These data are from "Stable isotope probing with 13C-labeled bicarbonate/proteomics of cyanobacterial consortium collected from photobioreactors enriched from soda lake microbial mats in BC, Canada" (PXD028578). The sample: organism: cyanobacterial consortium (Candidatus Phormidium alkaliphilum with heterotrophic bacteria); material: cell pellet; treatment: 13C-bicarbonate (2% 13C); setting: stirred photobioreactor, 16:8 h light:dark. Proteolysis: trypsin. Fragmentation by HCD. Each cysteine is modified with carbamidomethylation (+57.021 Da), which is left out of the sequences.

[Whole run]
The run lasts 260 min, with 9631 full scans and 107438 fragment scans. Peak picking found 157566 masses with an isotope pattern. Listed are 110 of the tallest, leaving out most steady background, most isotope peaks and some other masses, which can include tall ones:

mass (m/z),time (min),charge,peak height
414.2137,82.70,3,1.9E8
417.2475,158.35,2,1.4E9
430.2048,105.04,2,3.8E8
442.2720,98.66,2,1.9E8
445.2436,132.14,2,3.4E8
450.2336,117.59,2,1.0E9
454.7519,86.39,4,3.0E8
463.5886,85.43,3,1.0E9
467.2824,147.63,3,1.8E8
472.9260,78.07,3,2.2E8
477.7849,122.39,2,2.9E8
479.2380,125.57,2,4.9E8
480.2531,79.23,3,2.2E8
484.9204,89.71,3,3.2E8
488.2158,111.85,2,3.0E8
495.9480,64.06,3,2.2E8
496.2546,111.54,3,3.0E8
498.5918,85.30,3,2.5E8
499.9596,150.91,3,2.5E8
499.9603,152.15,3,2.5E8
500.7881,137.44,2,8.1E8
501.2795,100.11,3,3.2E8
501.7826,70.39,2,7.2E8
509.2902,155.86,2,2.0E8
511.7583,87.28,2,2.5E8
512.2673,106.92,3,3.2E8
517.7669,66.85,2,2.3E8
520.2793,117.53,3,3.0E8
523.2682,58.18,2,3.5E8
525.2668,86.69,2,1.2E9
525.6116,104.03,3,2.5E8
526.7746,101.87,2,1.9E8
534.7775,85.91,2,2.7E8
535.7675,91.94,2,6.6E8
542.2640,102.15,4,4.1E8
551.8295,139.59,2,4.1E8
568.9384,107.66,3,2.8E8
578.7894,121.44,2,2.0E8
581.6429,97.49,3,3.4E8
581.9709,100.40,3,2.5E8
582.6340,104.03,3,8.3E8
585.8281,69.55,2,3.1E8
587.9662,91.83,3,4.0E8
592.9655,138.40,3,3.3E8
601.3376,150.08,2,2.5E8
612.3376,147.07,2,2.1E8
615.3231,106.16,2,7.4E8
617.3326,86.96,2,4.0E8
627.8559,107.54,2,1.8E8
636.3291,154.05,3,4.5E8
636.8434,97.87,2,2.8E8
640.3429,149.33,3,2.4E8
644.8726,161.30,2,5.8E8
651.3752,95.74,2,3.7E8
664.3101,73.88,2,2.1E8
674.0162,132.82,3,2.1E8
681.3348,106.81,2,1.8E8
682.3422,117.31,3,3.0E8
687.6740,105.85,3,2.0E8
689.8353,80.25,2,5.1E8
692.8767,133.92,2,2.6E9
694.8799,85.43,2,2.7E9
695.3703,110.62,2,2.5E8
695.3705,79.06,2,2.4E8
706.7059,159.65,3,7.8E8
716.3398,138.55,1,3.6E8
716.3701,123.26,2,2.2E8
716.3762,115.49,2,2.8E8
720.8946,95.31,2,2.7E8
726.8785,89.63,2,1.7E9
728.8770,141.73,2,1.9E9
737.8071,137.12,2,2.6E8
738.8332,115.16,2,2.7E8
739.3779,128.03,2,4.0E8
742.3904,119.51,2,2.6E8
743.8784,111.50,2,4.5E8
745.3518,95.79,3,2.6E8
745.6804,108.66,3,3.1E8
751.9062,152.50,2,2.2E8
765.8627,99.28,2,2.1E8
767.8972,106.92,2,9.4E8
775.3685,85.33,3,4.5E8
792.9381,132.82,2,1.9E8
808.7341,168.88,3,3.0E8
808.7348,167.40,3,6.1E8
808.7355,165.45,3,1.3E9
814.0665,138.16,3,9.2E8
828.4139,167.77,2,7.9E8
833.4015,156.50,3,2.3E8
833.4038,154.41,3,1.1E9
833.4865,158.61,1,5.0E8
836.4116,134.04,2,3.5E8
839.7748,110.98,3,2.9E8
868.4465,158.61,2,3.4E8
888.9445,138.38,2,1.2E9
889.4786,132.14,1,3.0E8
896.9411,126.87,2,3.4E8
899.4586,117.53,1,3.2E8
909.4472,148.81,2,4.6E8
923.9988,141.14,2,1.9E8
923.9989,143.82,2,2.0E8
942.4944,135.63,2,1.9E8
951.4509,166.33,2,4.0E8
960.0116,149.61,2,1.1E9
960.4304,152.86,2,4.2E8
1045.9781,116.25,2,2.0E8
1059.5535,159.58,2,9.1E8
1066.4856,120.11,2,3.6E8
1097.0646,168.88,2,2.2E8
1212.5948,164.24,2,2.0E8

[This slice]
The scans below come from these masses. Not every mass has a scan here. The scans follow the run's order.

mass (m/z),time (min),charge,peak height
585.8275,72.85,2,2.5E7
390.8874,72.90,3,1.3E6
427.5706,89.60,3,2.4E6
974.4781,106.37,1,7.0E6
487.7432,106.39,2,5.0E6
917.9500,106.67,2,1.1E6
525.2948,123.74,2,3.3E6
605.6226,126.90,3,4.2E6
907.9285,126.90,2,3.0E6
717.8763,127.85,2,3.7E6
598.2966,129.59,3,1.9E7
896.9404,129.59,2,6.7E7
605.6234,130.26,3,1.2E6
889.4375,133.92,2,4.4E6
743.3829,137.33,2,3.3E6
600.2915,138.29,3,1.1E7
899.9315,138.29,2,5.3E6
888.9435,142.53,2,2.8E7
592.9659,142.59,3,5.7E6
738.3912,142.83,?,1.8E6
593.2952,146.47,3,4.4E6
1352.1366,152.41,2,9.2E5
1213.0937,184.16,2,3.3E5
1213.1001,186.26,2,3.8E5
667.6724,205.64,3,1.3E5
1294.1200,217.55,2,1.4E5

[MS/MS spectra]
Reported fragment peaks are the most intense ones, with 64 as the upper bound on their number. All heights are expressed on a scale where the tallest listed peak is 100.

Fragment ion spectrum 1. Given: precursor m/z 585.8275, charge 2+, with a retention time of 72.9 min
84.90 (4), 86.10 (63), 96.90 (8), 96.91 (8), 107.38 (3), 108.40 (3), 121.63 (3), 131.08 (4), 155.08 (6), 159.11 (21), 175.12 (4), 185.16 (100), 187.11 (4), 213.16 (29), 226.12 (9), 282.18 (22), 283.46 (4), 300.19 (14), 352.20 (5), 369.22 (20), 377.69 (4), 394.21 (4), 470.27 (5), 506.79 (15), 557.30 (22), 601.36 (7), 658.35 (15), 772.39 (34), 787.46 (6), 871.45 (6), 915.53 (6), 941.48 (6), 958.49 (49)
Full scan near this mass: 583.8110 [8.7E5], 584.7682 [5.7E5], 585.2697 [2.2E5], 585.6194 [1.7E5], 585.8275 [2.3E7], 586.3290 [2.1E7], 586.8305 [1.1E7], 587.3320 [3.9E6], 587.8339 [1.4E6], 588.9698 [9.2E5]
Match: VISVNTSTPPR
How sure: near certain, 99%
Assigned peaks:
86.10: imm L/I
159.11: int. SV-CO
175.12: y1
185.16: a2
187.11: int. SV
213.16: b2
282.18: b3-H2O
300.19: b3
352.20: y3-NH3
369.22: y3
377.69: y7-H2O(2+)
470.27: y4
557.30: y5
658.35: y6
772.39: y7
871.45: y8
958.49: y9

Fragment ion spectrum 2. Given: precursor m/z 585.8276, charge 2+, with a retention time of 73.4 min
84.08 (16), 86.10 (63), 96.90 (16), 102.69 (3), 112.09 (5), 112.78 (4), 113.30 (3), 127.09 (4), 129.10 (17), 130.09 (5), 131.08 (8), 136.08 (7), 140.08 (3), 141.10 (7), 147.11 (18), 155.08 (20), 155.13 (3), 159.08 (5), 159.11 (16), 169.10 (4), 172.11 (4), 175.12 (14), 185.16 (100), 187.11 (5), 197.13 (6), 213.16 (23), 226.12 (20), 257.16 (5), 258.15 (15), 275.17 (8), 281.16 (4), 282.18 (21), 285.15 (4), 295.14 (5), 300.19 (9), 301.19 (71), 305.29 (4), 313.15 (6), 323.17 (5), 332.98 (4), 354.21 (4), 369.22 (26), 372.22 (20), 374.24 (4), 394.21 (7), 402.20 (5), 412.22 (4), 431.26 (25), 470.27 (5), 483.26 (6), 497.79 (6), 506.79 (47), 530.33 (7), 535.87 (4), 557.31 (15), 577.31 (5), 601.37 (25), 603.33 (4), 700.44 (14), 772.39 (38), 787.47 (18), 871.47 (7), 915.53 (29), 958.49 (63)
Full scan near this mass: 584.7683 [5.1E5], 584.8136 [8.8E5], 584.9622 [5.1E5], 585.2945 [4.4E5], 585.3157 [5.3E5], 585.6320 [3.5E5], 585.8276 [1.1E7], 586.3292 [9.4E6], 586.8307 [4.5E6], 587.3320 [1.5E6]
The same precursor as scan 1. Shared peaks include scan 1's b3, y1, y3, y4, y5, y7, y8 and y9.
Match: VISVNTSTPPR
How sure: near certain, 99%
Assigned peaks:
86.10: imm L/I
112.09: imm R-NH3
159.11: int. SV-CO
169.10: int. SV-H2O
175.12: y1
185.16: a2
187.11: int. SV
213.16: b2
282.18: b3-H2O
300.19: b3
369.22: y3
402.20: int. SVNT
470.27: y4
557.31: y5
577.31: parent-NH3(2+)
772.39: y7
871.47: y8
958.49: y9

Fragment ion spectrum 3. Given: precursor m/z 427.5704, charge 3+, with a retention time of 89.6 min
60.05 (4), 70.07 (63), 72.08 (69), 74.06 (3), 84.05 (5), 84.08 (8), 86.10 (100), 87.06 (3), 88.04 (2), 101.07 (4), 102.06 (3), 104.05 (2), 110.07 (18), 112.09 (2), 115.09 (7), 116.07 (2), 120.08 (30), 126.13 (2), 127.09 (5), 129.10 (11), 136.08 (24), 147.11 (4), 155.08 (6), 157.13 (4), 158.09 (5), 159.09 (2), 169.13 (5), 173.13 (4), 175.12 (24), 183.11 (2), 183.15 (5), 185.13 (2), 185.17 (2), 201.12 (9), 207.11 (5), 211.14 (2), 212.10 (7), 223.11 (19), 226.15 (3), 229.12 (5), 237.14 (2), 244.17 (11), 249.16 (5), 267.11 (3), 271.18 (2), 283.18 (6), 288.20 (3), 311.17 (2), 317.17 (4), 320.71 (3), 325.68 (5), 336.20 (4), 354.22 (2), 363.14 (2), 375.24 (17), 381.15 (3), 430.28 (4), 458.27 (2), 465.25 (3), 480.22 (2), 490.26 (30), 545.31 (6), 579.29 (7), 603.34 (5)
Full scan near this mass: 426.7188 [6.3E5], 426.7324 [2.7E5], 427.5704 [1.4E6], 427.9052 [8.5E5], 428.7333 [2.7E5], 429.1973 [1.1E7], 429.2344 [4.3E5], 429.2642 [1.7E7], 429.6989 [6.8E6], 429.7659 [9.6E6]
Match: VVHENVLDSLR
How sure: near certain, 99%
Assigned peaks:
60.05: imm S
72.08: imm V
84.05: imm E-H2O
86.10: imm L/I
87.06: imm N
88.04: imm D
102.06: imm E
110.07: imm H
112.09: imm R-NH3
158.09: y1-NH3
173.13: int. SL-CO
175.12: y1
183.11: int. SL-H2O
201.12: int. SL
229.12: int. LD
237.14: int. VH
267.11: int. HE
271.18: y2-NH3
288.20: y2
336.20: b3
363.14: int. HEN-H2O
375.24: y3
381.15: int. HEN
465.25: b4
480.22: int. VHEN
490.26: y4
579.29: b5
603.34: y5

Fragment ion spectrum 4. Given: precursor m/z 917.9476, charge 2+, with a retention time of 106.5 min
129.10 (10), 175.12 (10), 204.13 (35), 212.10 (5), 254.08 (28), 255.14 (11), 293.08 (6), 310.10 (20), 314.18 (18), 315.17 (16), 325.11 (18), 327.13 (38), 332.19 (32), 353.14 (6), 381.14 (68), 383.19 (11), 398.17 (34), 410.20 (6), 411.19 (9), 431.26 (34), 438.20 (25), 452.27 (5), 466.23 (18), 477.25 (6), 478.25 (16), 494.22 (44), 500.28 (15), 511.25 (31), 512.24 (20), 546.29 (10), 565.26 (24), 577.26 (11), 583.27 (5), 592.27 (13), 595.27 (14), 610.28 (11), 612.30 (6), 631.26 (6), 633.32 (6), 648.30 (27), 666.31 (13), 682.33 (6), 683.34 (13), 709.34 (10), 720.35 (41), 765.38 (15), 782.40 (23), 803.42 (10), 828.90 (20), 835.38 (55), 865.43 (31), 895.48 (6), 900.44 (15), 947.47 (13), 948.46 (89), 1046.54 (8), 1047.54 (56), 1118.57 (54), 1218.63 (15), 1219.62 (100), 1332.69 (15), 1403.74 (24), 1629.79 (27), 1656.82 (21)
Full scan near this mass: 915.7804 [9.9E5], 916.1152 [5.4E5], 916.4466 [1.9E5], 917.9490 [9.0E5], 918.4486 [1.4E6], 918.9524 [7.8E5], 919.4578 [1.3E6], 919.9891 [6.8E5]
Match: (ac)-M(ox)QDAITAVINSSDVQGK
How sure: very likely, 90%
Assigned peaks:
129.10: y1-H2O
204.13: y2
314.18: y3-H2O
315.17: y3-NH3
332.19: y3
431.26: y4
546.29: y5
633.32: y6
720.35: y7
947.47: y9
1046.54: y10
1218.63: y12

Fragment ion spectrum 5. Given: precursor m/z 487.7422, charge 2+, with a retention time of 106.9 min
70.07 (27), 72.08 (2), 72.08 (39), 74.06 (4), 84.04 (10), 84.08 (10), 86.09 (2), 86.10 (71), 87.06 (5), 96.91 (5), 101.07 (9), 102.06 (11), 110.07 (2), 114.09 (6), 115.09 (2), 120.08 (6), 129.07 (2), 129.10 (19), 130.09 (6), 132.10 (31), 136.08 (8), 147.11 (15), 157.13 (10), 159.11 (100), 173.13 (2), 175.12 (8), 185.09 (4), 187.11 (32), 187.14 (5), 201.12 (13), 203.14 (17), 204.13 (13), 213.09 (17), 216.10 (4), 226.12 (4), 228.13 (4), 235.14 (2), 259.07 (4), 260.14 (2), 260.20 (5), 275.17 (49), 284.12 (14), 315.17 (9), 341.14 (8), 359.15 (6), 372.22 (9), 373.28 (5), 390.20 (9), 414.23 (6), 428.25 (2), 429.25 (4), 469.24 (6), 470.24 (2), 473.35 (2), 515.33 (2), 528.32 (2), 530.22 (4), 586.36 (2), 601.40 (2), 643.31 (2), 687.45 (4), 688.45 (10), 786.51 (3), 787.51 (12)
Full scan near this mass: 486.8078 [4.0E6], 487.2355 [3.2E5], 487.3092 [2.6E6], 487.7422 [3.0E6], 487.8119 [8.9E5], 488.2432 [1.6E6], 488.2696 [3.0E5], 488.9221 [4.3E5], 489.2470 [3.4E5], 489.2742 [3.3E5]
Match: TGEQNLEAI
How sure: near certain, 98%
Assigned peaks:
74.06: a1
84.04: imm E-H2O
86.10: imm L/I
87.06: imm N
101.07: imm Q
102.06: imm E
114.09: y1-H2O
132.10: y1
203.14: y2
530.22: b5
643.31: b6

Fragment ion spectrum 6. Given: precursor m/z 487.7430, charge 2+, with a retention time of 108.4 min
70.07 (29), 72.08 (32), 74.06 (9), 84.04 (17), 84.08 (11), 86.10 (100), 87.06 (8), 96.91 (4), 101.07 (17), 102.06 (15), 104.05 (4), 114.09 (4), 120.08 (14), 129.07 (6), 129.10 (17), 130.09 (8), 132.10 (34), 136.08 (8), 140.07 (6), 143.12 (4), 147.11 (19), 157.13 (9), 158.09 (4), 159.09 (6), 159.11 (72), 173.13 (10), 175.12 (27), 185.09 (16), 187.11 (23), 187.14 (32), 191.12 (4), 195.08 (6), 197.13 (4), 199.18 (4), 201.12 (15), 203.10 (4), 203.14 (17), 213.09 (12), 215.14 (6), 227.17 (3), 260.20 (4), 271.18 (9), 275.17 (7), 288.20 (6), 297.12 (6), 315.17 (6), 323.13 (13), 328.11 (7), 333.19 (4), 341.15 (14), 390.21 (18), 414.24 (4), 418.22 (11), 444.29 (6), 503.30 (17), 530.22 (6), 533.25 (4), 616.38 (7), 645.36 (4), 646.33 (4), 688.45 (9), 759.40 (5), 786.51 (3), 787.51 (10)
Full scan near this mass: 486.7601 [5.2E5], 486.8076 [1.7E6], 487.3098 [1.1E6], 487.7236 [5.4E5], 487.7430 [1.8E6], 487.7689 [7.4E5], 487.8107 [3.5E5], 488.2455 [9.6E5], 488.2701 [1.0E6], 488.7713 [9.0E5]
The same precursor as scan 5, but 2 min later. The peaks in common include scan 5's b5, y1 and y2.
Match: TGEQNLEAI
How sure: very likely, 90%
Assigned peaks:
74.06: a1
84.04: imm E-H2O
86.10: imm L/I
87.06: imm N
101.07: imm Q
102.06: imm E
114.09: y1-H2O
132.10: y1
203.14: y2
530.22: b5

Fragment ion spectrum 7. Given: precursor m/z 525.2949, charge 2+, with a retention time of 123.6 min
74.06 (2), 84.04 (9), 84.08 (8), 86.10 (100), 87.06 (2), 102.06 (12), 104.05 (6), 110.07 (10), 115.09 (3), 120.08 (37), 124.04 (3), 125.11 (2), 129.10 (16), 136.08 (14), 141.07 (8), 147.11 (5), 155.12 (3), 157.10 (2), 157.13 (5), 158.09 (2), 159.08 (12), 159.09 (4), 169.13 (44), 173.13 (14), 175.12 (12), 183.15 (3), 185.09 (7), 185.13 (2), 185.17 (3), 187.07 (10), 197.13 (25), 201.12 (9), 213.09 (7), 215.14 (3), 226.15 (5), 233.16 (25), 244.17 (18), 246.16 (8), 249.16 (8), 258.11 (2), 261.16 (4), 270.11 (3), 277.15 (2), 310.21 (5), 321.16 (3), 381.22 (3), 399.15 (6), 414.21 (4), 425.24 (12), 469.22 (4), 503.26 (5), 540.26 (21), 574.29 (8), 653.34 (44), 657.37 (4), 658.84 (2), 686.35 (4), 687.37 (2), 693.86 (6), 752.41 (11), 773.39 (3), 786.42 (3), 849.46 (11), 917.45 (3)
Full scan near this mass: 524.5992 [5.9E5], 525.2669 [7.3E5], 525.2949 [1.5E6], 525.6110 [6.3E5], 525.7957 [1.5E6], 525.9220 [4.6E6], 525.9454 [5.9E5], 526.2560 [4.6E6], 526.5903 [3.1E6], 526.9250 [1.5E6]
Match: LSPVLAMYR
How sure: near certain, 99%
Assigned peaks:
86.10: imm L/I
104.05: imm M
136.08: imm Y
157.10: int. SP-CO
157.13: int. LA-CO
158.09: y1-NH3
169.13: int. PV-CO
173.13: a2
175.12: y1
185.09: int. SP
185.13: int. LA
197.13: int. PV
201.12: b2
310.21: int. PVL
321.16: y2-NH3
425.24: y7(2+)
469.22: y3
540.26: y4
653.34: y5
752.41: y6
849.46: y7

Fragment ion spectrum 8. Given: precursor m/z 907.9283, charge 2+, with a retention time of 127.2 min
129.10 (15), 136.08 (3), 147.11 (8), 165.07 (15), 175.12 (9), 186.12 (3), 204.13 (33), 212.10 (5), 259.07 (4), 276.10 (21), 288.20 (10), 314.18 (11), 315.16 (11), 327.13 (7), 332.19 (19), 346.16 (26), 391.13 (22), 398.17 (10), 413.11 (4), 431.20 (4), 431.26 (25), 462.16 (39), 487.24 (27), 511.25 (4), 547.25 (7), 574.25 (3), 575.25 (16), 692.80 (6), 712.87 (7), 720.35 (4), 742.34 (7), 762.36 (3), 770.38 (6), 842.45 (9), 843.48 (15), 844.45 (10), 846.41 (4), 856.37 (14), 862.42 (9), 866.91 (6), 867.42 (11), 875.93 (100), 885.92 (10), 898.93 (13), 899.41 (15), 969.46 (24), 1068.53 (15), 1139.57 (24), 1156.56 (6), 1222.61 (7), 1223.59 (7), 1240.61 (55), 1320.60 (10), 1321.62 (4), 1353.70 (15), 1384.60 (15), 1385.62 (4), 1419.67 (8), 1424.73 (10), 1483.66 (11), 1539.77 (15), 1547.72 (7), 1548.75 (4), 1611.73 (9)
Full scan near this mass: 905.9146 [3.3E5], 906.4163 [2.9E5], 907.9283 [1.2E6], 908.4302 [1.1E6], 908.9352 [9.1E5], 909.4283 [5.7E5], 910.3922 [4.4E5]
Against scan 4, the neutral mass is about 20.04 Da lighter. The peaks in common include scan 4's y2, y3 and y4.
Match: M(ox)QDAITAVINSSDVQGK plus a sodium ion in place of a proton (+21.982 Da), site not determined
How sure: very likely, 90%
Assigned peaks:
129.10: y1-H2O
147.11: y1
186.12: y2-H2O
204.13: y2
212.10: b2-CH4SO
259.07: b2-NH3
276.10: b2
314.18: y3-H2O
315.16: y3-NH3
327.13: b3-CH4SO
332.19: y3
391.13: b3
398.17: b4-CH4SO
431.26: y4
462.16: b4
511.25: b5-CH4SO
547.25: a5
575.25: b5
712.87: y14(2+)
742.34: y7
770.38: y15(2+)
846.41: b8
856.37: y8
875.93: parent-CH4SO(2+)
898.93: parent-H2O(2+)
899.41: parent-NH3(2+)
969.46: y9
1068.53: y10
1139.57: y11
1222.61: y12-H2O
1223.59: y12-NH3
1240.61: y12
1320.60: b13-CH4SO
1353.70: y13
1384.60: b13
1419.67: b14-CH4SO
1424.73: y14
1483.66: b14
1539.77: y15
1547.72: b15-CH4SO
1611.73: b15

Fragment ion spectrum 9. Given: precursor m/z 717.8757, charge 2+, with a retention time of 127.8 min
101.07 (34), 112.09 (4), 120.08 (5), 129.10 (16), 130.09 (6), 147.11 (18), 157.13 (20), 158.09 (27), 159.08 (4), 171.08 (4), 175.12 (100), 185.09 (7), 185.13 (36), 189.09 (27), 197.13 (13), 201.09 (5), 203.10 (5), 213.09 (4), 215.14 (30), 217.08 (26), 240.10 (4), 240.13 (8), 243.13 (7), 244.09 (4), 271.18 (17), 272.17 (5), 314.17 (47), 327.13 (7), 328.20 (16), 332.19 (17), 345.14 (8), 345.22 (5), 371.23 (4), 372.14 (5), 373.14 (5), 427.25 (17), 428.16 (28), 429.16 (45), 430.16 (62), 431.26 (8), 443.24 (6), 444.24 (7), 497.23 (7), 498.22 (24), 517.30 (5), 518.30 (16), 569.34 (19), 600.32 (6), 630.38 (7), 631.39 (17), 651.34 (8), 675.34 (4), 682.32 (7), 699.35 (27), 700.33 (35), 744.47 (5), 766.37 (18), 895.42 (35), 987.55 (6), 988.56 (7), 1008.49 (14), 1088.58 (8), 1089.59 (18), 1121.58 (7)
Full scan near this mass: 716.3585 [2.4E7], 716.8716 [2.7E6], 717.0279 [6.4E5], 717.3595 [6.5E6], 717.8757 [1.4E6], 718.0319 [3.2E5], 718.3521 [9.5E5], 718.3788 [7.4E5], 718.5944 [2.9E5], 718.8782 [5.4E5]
Match: LAELLDEGYVGQK
How sure: near certain, 98%
Assigned peaks:
101.07: imm Q
129.10: y1-H2O
130.09: y1-NH3
147.11: y1
157.13: a2
185.13: b2
314.17: b3
332.19: y3
427.25: b4
431.26: y4
651.34: y6
895.42: y8
1008.49: y9
1121.58: y10

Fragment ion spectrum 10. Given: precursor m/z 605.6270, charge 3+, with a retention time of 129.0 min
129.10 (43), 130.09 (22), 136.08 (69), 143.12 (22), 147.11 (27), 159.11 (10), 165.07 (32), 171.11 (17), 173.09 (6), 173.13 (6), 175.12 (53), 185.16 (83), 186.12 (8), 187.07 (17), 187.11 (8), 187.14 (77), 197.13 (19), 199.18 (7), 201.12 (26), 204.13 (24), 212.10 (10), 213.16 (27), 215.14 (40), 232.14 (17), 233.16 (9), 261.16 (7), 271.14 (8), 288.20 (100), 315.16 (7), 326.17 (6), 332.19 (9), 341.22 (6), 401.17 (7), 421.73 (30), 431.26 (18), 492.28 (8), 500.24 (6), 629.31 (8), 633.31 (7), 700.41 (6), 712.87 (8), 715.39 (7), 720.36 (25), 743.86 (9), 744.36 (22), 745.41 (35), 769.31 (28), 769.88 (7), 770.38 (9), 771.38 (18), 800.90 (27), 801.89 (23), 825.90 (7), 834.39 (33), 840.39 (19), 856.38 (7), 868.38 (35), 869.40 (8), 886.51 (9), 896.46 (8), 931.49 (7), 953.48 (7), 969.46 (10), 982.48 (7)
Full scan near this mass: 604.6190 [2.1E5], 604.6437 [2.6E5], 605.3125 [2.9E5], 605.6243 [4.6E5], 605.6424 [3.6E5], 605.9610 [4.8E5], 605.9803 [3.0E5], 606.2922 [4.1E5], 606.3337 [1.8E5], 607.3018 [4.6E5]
Same neutral mass as scan 8, in a different charge state, but 2 min later. A modification may sit on another residue here, which would move the fragments between the two sites. The peaks in common include that scan's y1, y2, y3, y4 and y15(2+).
Match: M(ox)QDAITAVINSSDVQGK with a sodium ion in place of a proton (+21.982 Da); the site is not settled
How sure: very likely, 90%
Assigned peaks:
129.10: y1-H2O
130.09: y1-NH3
147.11: y1
186.12: y2-H2O
187.11: y2-NH3
204.13: y2
212.10: b2-CH4SO
315.16: y3-NH3
332.19: y3
431.26: y4
633.31: y6
720.36: y7
769.31: b7
770.38: y15(2+)
825.90: y16-NH3(2+)
834.39: y8
840.39: a8
868.38: b8

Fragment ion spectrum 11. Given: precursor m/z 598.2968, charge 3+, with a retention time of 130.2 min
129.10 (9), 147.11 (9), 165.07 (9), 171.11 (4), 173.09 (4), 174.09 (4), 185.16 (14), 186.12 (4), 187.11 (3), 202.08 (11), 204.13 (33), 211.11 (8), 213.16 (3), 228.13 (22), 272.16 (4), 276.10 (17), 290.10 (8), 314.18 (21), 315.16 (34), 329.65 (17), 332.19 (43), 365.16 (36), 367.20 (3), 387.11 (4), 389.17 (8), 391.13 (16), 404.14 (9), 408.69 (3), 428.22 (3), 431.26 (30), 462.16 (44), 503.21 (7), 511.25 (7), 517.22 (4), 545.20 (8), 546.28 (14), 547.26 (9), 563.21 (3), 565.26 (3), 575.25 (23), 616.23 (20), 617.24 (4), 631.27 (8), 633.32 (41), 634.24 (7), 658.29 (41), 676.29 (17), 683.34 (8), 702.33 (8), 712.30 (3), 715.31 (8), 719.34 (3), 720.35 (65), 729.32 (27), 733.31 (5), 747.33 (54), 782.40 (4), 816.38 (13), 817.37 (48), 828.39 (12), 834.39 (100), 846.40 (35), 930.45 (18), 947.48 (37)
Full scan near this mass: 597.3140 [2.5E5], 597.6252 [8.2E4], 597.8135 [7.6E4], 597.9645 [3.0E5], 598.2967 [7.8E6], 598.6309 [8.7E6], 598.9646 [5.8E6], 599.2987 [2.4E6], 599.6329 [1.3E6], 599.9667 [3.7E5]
Relative to scan 8, the neutral mass is about 21.97 Da lighter. Shared peaks include scan 8's b3, b4, b5, b8, y1, y2, y3 and y4. Moved by the same mass: that scan's y7 to 720.35, y8 to 834.39, y9 to 947.48.
Match: M(ox)QDAITAVINSSDVQGK
How sure: near certain, 99%
Assigned peaks:
129.10: y1-H2O
147.11: y1
171.11: int. AV
173.09: int. TA
174.09: int. NS-CO
185.16: int. VI-CO
186.12: y2-H2O
187.11: y2-NH3
202.08: int. NS
204.13: y2
213.16: int. VI
228.13: int. IN
272.16: int. TAV
276.10: b2
290.10: int. SSD
314.18: y3-H2O
315.16: y3-NH3
332.19: y3
389.17: int. SSDV
391.13: b3
404.14: int. NSSD
408.69: y8-H2O(2+)
428.22: int. QDAI
431.26: y4
462.16: b4
511.25: b5-CH4SO
546.28: y5
575.25: b5
633.32: y6
658.29: b6-H2O
676.29: b6
683.34: b7-CH4SO
702.33: y7-H2O
719.34: a7
720.35: y7
729.32: b7-H2O
747.33: b7
782.40: b8-CH4SO
816.38: y8-H2O
817.37: y8-NH3
828.39: b8-H2O
834.39: y8
846.40: b8
930.45: y9-NH3
947.48: y9

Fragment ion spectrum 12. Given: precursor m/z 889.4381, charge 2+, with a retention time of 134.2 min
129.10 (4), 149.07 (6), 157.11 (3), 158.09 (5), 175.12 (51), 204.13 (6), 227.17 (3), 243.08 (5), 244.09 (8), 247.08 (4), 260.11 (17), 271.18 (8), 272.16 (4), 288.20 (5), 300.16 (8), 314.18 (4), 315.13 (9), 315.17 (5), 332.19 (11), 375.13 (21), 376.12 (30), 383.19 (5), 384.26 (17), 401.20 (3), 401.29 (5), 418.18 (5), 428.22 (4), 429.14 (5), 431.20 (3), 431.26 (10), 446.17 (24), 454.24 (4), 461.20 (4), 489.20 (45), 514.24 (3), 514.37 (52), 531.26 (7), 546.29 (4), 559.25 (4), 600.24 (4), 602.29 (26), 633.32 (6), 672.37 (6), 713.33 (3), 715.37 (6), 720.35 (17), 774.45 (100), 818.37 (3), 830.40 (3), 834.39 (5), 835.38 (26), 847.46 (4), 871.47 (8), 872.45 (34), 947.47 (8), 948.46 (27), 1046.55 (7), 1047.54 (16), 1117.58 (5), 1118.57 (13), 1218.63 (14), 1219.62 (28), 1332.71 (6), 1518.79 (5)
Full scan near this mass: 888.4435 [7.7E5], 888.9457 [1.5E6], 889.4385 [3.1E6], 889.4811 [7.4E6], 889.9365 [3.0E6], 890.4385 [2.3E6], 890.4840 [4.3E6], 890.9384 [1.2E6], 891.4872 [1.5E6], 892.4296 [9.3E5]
Against scan 11, this peptide measures about 15.01 Da lighter. Shared peaks include that scan's y2, y3, y4, y5, y6 and y7.
Match: MQDAITAVIN(deam)SSDVQGK
How sure: near certain, 99%
Assigned peaks:
129.10: y1-H2O
204.13: y2
243.08: b2-NH3
260.11: b2
272.16: int. TAV
300.16: int. DAI
314.18: y3-H2O
315.13: int. QDA
315.17: y3-NH3
332.19: y3
375.13: b3
401.20: int. DAIT
418.18: a4
428.22: int. QDAI
429.14: b4-NH3
431.26: y4
446.17: b4
531.26: a5
546.29: y5
559.25: b5
633.32: y6
713.33: b7-H2O
720.35: y7
830.40: b8
835.38: y8
948.46: y9
1047.54: y10
1118.57: y11
1219.62: y12
1332.71: y13

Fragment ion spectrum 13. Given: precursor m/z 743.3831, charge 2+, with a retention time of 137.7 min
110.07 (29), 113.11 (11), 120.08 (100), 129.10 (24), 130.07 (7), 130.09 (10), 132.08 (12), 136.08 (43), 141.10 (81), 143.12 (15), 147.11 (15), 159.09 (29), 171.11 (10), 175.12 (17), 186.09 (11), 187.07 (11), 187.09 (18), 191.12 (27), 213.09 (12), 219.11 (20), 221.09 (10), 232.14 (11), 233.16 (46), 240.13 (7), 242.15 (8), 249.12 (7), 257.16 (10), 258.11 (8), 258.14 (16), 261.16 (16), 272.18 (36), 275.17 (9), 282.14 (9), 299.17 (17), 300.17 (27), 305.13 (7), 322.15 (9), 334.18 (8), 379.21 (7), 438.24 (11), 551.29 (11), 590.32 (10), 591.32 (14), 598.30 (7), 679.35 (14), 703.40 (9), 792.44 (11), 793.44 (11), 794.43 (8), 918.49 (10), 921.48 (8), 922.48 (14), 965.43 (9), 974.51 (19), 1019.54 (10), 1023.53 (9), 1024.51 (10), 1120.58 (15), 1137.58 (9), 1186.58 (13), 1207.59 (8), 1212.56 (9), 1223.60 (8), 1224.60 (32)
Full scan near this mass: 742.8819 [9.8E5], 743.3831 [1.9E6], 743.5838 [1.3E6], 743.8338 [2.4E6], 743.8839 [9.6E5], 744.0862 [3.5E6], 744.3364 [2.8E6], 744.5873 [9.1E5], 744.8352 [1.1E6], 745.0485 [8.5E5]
Match: AFFTTSQLSLQDK
How sure: likely, 70%
Could also be: AFFTTSQLSLDQK (long shot, 25%)
The peaks leave doubt about the order of one residue pair.
Assigned peaks (best match):
120.08: imm F
129.10: y1-H2O
130.09: y1-NH3
147.11: y1
191.12: a2
219.11: b2
590.32: y5
703.40: y6
918.49: y8
1019.54: y9
1120.58: y10

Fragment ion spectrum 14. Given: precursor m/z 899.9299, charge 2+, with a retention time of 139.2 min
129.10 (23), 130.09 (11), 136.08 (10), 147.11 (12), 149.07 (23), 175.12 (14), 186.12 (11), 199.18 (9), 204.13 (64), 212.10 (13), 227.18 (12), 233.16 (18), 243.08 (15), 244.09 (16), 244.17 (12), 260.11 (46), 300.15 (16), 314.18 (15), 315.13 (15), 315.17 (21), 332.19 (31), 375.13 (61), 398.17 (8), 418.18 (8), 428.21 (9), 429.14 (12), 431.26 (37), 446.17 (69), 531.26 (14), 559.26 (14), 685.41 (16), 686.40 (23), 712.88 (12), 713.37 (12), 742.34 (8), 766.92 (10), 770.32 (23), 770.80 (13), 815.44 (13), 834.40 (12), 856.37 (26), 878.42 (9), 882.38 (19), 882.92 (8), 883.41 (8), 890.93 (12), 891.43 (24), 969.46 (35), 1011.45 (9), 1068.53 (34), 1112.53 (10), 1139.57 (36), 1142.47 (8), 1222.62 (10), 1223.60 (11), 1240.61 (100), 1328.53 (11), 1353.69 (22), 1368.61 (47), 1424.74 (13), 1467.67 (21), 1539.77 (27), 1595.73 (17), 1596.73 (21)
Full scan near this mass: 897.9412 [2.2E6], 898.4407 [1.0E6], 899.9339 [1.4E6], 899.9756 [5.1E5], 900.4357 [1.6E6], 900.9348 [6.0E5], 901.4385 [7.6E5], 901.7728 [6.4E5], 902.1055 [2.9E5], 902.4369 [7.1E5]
Against scan 8, this peptide measures about 16.00 Da lighter. Shared peaks include that scan's y9, y10, y11, y12, y13, y14, y14(2+) and y15. Moved by the same mass: scan 8's b2 to 260.11, b3 to 375.13, b4 to 446.17, b5 to 559.26, b13 to 1368.61.
Match: MQDAITAVINSSDVQGK plus a sodium ion in place of a proton (+21.982 Da), site not determined
How sure: very likely, 90%
Assigned peaks:
129.10: y1-H2O
130.09: y1-NH3
147.11: y1
186.12: y2-H2O
204.13: y2
243.08: b2-NH3
244.09: int. QD
260.11: b2
300.15: int. DAI
314.18: y3-H2O
315.13: int. QDA
315.17: y3-NH3
332.19: y3
375.13: b3
418.18: a4
428.21: int. QDAI
429.14: b4-NH3
431.26: y4
446.17: b4
531.26: a5
559.26: b5
712.88: y14(2+)
713.37: y14(2+) M+1
742.34: y7
856.37: y8
890.93: parent-H2O(2+)
891.43: parent-NH3(2+)
969.46: y9
1068.53: y10
1139.57: y11
1223.60: y12-NH3
1240.61: y12
1353.69: y13
1368.61: b13
1424.74: y14
1467.67: b14
1539.77: y15
1595.73: b15
1596.73: b15 M+1

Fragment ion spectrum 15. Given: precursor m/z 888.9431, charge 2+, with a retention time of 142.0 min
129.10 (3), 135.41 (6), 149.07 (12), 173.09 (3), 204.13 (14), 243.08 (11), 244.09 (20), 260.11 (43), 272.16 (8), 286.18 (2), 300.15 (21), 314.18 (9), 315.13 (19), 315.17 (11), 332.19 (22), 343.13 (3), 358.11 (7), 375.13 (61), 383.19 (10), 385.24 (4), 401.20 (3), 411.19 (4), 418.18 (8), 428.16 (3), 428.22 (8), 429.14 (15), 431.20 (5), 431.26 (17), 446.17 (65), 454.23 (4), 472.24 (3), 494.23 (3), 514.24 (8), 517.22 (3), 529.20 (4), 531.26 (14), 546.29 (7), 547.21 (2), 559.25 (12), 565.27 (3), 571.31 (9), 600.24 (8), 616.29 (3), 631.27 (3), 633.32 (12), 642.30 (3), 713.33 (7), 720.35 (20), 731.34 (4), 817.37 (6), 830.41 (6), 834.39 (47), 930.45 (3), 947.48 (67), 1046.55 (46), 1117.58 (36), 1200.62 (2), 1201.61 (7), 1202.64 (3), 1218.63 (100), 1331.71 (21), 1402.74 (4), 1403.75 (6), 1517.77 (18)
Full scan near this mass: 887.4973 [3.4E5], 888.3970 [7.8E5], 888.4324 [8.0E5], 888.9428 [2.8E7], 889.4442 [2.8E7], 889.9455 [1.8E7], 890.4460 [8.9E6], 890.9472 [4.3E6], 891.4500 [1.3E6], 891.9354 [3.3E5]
Against scan 12, the neutral mass is about 0.99 Da lighter. Shared peaks include that scan's b5, b8, y2, y3, y4, y5, y6 and y7. Moved by the same mass: scan 12's y8 to 834.39, y9 to 947.48, y10 to 1046.55, y11 to 1117.58, y12 to 1218.63.
Match: MQDAITAVINSSDVQGK
How sure: near certain, 99%
Assigned peaks:
129.10: y1-H2O
173.09: int. TA
204.13: y2
243.08: b2-NH3
244.09: int. QD
260.11: b2
272.16: int. TAV
286.18: int. AIT
300.15: int. DAI
314.18: y3-H2O
315.13: int. QDA
315.17: y3-NH3
332.19: y3
358.11: b3-NH3
375.13: b3
385.24: int. ITAV
401.20: int. DAIT
418.18: a4
428.16: b4-H2O
428.22: int. QDAI
429.14: b4-NH3
431.26: y4
446.17: b4
531.26: a5
546.29: y5
559.25: b5
616.29: y6-NH3
633.32: y6
642.30: b6-H2O
713.33: b7-H2O
720.35: y7
731.34: b7
817.37: y8-NH3
830.41: b8
834.39: y8
930.45: y9-NH3
947.48: y9
1046.55: y10
1117.58: y11
1200.62: y12-H2O
1201.61: y12-NH3
1218.63: y12
1331.71: y13
1402.74: y14
1403.75: y14 M+1
1517.77: y15

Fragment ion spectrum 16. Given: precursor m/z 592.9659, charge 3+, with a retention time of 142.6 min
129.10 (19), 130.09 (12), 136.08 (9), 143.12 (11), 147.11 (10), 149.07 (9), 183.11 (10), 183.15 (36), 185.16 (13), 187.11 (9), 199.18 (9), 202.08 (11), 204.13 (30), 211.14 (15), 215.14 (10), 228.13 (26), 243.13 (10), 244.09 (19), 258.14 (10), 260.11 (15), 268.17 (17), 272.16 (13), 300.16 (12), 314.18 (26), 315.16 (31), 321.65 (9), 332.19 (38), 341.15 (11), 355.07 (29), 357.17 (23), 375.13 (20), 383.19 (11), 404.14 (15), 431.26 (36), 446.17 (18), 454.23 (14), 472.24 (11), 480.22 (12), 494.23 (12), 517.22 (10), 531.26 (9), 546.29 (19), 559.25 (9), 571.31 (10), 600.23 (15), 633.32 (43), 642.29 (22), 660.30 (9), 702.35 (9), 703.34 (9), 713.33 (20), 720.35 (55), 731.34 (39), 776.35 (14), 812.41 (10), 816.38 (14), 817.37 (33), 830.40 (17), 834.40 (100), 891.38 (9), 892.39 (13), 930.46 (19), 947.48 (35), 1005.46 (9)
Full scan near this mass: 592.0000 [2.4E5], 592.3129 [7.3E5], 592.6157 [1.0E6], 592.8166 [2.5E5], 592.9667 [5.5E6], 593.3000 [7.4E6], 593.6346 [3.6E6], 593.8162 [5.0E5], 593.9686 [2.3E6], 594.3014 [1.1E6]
The same neutral mass as scan 15, in a different charge state. The peaks in common include scan 15's y2, y3, y4, y5, y6, y7, y8 and y9.
Match: MQDAITAVINSSDVQGK
How sure: near certain, 99%
Assigned peaks:
129.10: y1-H2O
130.09: y1-NH3
147.11: y1
187.11: y2-NH3
202.08: int. NS
204.13: y2
215.14: int. IT
228.13: int. IN
244.09: int. QD
260.11: b2
272.16: int. TAV
300.16: int. DAI
314.18: y3-H2O
315.16: y3-NH3
332.19: y3
375.13: b3
404.14: int. NSSD
431.26: y4
446.17: b4
531.26: a5
546.29: y5
559.25: b5
633.32: y6
642.29: b6-H2O
660.30: b6
702.35: y7-H2O
703.34: a7
713.33: b7-H2O
720.35: y7
731.34: b7
816.38: y8-H2O
817.37: y8-NH3
830.40: b8
834.40: y8
930.46: y9-NH3
947.48: y9

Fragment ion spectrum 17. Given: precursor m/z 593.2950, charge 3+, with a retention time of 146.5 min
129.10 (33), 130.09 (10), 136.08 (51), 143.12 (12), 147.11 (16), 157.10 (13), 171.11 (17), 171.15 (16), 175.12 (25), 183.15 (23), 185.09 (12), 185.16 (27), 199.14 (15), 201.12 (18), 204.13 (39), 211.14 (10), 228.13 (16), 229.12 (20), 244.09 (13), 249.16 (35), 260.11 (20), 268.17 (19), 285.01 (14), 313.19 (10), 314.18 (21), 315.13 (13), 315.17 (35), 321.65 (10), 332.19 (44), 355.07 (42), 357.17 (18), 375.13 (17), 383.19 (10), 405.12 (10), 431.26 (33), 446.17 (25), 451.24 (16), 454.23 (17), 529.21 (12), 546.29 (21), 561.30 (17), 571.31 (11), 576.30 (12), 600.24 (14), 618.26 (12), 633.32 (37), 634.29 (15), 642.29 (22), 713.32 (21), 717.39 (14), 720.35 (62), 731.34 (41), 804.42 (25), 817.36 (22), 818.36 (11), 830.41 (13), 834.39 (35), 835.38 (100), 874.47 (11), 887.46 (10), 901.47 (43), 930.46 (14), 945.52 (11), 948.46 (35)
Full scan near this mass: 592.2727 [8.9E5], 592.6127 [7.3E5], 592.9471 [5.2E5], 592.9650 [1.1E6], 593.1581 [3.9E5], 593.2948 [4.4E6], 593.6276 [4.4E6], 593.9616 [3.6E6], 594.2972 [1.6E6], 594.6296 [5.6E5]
The same neutral mass as scan 12, in a different charge state, but 12 min later. Shared peaks include that scan's y2, y3, y4, y5, y6, y7, y8 and y9.
Match: MQDAITAVIN(deam)SSDVQGK
How sure: near certain, 98%
Assigned peaks:
129.10: y1-H2O
130.09: y1-NH3
143.12: int. AV-CO
147.11: y1
171.11: int. AV
201.12: int. IN(deam)-CO
204.13: y2
228.13: int. VQ
229.12: int. IN(deam)
244.09: int. QD
260.11: b2
314.18: y3-H2O
315.13: int. QDA
315.17: y3-NH3
332.19: y3
375.13: b3
405.12: int. N(deam)SSD
431.26: y4
446.17: b4
546.29: y5
633.32: y6
642.29: b6-H2O
713.32: b7-H2O
720.35: y7
731.34: b7
817.36: y8-H2O
818.36: y8-NH3
830.41: b8
835.38: y8
930.46: y9-H2O
948.46: y9

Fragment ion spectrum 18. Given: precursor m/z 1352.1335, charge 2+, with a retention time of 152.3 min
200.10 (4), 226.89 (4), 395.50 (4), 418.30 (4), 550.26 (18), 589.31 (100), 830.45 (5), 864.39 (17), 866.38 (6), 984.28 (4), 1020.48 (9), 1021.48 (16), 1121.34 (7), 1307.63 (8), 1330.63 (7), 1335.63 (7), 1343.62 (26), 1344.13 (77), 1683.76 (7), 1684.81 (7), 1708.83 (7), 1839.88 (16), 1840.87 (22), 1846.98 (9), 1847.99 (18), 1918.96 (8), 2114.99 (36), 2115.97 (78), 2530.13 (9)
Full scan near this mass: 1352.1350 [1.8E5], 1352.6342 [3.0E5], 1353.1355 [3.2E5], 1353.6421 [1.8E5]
Match: RTYEQGEGVPCLFAVYQDASGQAR via the M+1 peak
How sure: long shot, 30%
Could also be: RTYEQGEGVPCLFAVYQ(deam)DASGQAR (long shot, 25%)
A deamidated peptide is hard to tell from a heavier isotope of the unmodified one.
Assigned peaks (best match):
550.26: b4
589.31: y6
864.39: b7
1020.48: b9
1021.48: b9 M+1

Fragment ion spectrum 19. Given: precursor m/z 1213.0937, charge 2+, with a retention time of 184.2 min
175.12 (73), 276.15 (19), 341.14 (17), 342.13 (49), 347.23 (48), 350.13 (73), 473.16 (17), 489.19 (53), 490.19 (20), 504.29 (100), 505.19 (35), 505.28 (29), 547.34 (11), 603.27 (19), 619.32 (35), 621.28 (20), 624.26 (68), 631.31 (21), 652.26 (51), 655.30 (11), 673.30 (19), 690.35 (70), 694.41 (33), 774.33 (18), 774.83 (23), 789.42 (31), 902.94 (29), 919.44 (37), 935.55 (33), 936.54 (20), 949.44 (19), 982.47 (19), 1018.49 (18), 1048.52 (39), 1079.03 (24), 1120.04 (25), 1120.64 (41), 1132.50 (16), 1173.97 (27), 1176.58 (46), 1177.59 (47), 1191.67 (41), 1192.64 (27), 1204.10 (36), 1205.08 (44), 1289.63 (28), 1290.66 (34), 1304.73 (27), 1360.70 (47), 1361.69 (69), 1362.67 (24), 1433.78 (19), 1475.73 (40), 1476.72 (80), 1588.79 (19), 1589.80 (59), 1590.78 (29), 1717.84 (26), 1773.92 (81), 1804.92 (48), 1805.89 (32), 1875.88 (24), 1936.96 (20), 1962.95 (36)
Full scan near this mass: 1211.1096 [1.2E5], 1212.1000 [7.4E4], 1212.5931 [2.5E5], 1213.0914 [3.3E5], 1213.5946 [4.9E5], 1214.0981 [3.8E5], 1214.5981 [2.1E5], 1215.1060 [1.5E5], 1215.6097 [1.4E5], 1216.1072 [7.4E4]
Match: FPEDYPNEELAGQGAIFTVTVK
How sure: very likely, 90%
Assigned peaks:
341.14: int. PNE
342.13: int. PED
347.23: y3
489.19: b4
490.19: int. DYPN
505.19: int. PEDY
547.34: y5
624.26: a5
652.26: b5
694.41: y6
935.55: y9
1120.64: y11
1191.67: y12
1204.10: parent-H2O(2+)
1304.73: y13
1433.78: y14
1773.92: y17
Probably mixed in: GEYLSASQLDALQQMVADSNKR/2 at m/z 1212.59, with y1 175.12, b3 350.13, y4 504.29, b6 621.28, y6 690.35, y7 789.42, y9 1048.52, y10 1176.58, y12 1360.70, y13 1475.73

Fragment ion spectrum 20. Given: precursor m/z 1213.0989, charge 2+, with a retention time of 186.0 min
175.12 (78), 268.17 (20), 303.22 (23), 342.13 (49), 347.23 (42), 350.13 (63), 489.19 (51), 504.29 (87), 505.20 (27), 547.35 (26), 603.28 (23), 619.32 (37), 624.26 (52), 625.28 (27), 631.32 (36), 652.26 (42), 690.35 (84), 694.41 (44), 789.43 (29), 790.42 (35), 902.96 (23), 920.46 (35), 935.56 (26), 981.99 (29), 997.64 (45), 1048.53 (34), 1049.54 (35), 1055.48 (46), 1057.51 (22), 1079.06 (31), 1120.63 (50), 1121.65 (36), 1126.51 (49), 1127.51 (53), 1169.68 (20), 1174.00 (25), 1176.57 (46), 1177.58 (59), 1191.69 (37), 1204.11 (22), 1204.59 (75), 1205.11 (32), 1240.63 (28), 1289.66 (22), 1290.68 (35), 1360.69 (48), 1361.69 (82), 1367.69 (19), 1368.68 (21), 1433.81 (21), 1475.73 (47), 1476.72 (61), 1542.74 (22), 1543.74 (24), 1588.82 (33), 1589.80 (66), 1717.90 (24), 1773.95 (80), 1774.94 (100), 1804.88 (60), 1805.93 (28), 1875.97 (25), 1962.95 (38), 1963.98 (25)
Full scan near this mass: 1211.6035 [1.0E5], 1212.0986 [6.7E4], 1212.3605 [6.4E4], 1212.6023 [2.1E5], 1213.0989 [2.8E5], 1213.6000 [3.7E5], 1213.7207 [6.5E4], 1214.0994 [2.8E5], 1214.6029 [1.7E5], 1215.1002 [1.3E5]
Same precursor as scan 19, but 2 min later. Shared peaks include that scan's y3, y5, y6, y9, y11, y12, y14 and y17.
Match: FPEDYPNEELAGQGAIFTVTVK
How sure: very likely, 90%
Assigned peaks:
347.23: y3
489.19: b4
547.35: y5
624.26: a5
652.26: b5
694.41: y6
935.56: y9
1120.63: y11
1191.69: y12
1204.11: parent-H2O(2+)
1204.59: parent-NH3(2+)
1433.81: y14
1773.95: y17
1774.94: y17 M+1
Probably mixed in: GEYLSASQLDALQQMVADSNKR/2 at m/z 1212.59, with y1 175.12, y2 303.22, b3 350.13, y4 504.29, y5 619.32, y6 690.35, y8 920.46, y10 1176.57, y11 1289.66, y13 1475.73, y14 1588.82

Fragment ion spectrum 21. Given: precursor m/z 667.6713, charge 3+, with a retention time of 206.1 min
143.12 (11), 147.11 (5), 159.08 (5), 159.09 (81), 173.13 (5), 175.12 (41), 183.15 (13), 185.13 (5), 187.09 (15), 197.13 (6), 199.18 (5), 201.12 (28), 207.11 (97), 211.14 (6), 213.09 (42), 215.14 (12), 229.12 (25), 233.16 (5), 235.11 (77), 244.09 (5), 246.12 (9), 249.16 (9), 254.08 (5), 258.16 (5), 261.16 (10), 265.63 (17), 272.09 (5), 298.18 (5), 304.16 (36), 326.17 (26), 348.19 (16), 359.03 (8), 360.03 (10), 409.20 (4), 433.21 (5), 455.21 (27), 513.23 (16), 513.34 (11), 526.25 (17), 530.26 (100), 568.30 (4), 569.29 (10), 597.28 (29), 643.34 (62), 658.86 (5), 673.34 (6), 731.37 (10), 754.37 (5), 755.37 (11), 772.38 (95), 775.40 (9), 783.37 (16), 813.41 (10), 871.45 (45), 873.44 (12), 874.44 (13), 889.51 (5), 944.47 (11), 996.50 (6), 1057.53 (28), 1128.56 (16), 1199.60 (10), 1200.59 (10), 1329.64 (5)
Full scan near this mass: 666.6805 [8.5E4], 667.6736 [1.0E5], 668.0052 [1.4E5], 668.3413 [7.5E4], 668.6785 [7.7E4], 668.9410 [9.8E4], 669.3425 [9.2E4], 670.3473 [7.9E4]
Match: GEALERPPVWM(ox)MRQAGR via the M+1 peak
How sure: long shot, 15%
Could also be: GEALERPPVWMM(ox)RQAGR via the M+1 peak (long shot, 15%)
Too few site-determining ions to place the modification firmly.
Assigned peaks (best match):
159.08: a2
159.09: imm W
175.12: y1
433.21: y7(2+)
526.25: y8(2+)
568.30: b10(2+)

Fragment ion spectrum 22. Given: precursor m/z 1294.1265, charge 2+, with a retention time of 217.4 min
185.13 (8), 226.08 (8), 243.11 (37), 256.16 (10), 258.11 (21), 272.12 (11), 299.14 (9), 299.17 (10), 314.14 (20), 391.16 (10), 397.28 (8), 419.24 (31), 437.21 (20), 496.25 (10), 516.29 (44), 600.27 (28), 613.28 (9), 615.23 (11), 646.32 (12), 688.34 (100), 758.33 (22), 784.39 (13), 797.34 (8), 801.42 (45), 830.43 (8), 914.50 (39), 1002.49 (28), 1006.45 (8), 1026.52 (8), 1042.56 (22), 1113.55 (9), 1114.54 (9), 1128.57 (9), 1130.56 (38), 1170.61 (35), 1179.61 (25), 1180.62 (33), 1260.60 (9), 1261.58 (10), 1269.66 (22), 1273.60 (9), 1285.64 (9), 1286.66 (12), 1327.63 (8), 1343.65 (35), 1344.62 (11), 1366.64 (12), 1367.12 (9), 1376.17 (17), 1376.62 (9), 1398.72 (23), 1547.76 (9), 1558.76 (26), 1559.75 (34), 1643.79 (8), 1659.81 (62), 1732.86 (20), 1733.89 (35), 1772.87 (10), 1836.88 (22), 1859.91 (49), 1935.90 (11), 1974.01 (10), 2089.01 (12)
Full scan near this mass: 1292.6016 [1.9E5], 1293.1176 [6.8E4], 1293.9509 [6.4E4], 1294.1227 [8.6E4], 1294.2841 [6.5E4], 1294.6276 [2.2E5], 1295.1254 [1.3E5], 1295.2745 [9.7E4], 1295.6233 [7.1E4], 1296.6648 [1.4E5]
Match: NQAGED(me)VSITCEVQQLLGDNQVR
How sure: toss-up, 55%
Could also be: NQAGE(me)DVSITCEVQQLLGDNQVR (long shot, 20%)
Too few site-determining ions to place the modification firmly.
Assigned peaks (best match):
226.08: b2-NH3
243.11: b2
258.11: int. AGE
314.14: b3
516.29: y4
688.34: y6
784.39: y7-NH3
797.34: b8-H2O
801.42: y7
914.50: y8
1042.56: y9
1128.57: y20-H2O(2+)
1170.61: y10
1398.72: y12
1558.76: y13
1659.81: y14
1772.87: y15
1859.91: y16

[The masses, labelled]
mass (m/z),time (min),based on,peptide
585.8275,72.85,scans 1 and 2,VISVNTSTPPR
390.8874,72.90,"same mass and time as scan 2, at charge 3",VISVNTSTPPR
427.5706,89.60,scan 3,VVHENVLDSLR
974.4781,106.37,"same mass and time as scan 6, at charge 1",TGEQNLEAI
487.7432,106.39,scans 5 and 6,TGEQNLEAI
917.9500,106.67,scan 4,(ac)-M(ox)QDAITAVINSSDVQGK
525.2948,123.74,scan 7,LSPVLAMYR
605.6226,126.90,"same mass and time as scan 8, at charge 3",M(ox)QDAITAVINSSDVQGK with a sodium ion in place of a proton (+21.982 Da) (unlocalised)
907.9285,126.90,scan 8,"M(ox)QDAITAVINSSDVQGK and a sodium ion in place of a proton (+21.982 Da), position not fixed by the fragments"
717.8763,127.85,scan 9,LAELLDEGYVGQK
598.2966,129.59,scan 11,M(ox)QDAITAVINSSDVQGK
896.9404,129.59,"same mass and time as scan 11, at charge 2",M(ox)QDAITAVINSSDVQGK
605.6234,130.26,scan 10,"M(ox)QDAITAVINSSDVQGK plus a sodium ion in place of a proton (+21.982 Da), site not determined"
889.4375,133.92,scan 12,MQDAITAVIN(deam)SSDVQGK
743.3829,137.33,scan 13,AFFTTSQLSLQDK (uncertain)
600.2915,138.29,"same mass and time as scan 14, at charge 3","MQDAITAVINSSDVQGK and a sodium ion in place of a proton (+21.982 Da), position not fixed by the fragments"
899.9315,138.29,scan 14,MQDAITAVINSSDVQGK with a sodium ion in place of a proton (+21.982 Da) (unlocalised)
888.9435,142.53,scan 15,MQDAITAVINSSDVQGK
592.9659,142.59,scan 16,MQDAITAVINSSDVQGK
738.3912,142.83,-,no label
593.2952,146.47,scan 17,MQDAITAVIN(deam)SSDVQGK
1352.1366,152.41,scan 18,RTYEQGEGVPCLFAVYQDASGQAR via the M+1 peak (only a guess)
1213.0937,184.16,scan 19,FPEDYPNEELAGQGAIFTVTVK
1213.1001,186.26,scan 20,FPEDYPNEELAGQGAIFTVTVK
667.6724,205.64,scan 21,GEALERPPVWM(ox)MRQAGR via the M+1 peak (only a guess)
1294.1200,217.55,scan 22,NQAGED(me)VSITCEVQQLLGDNQVR (uncertain)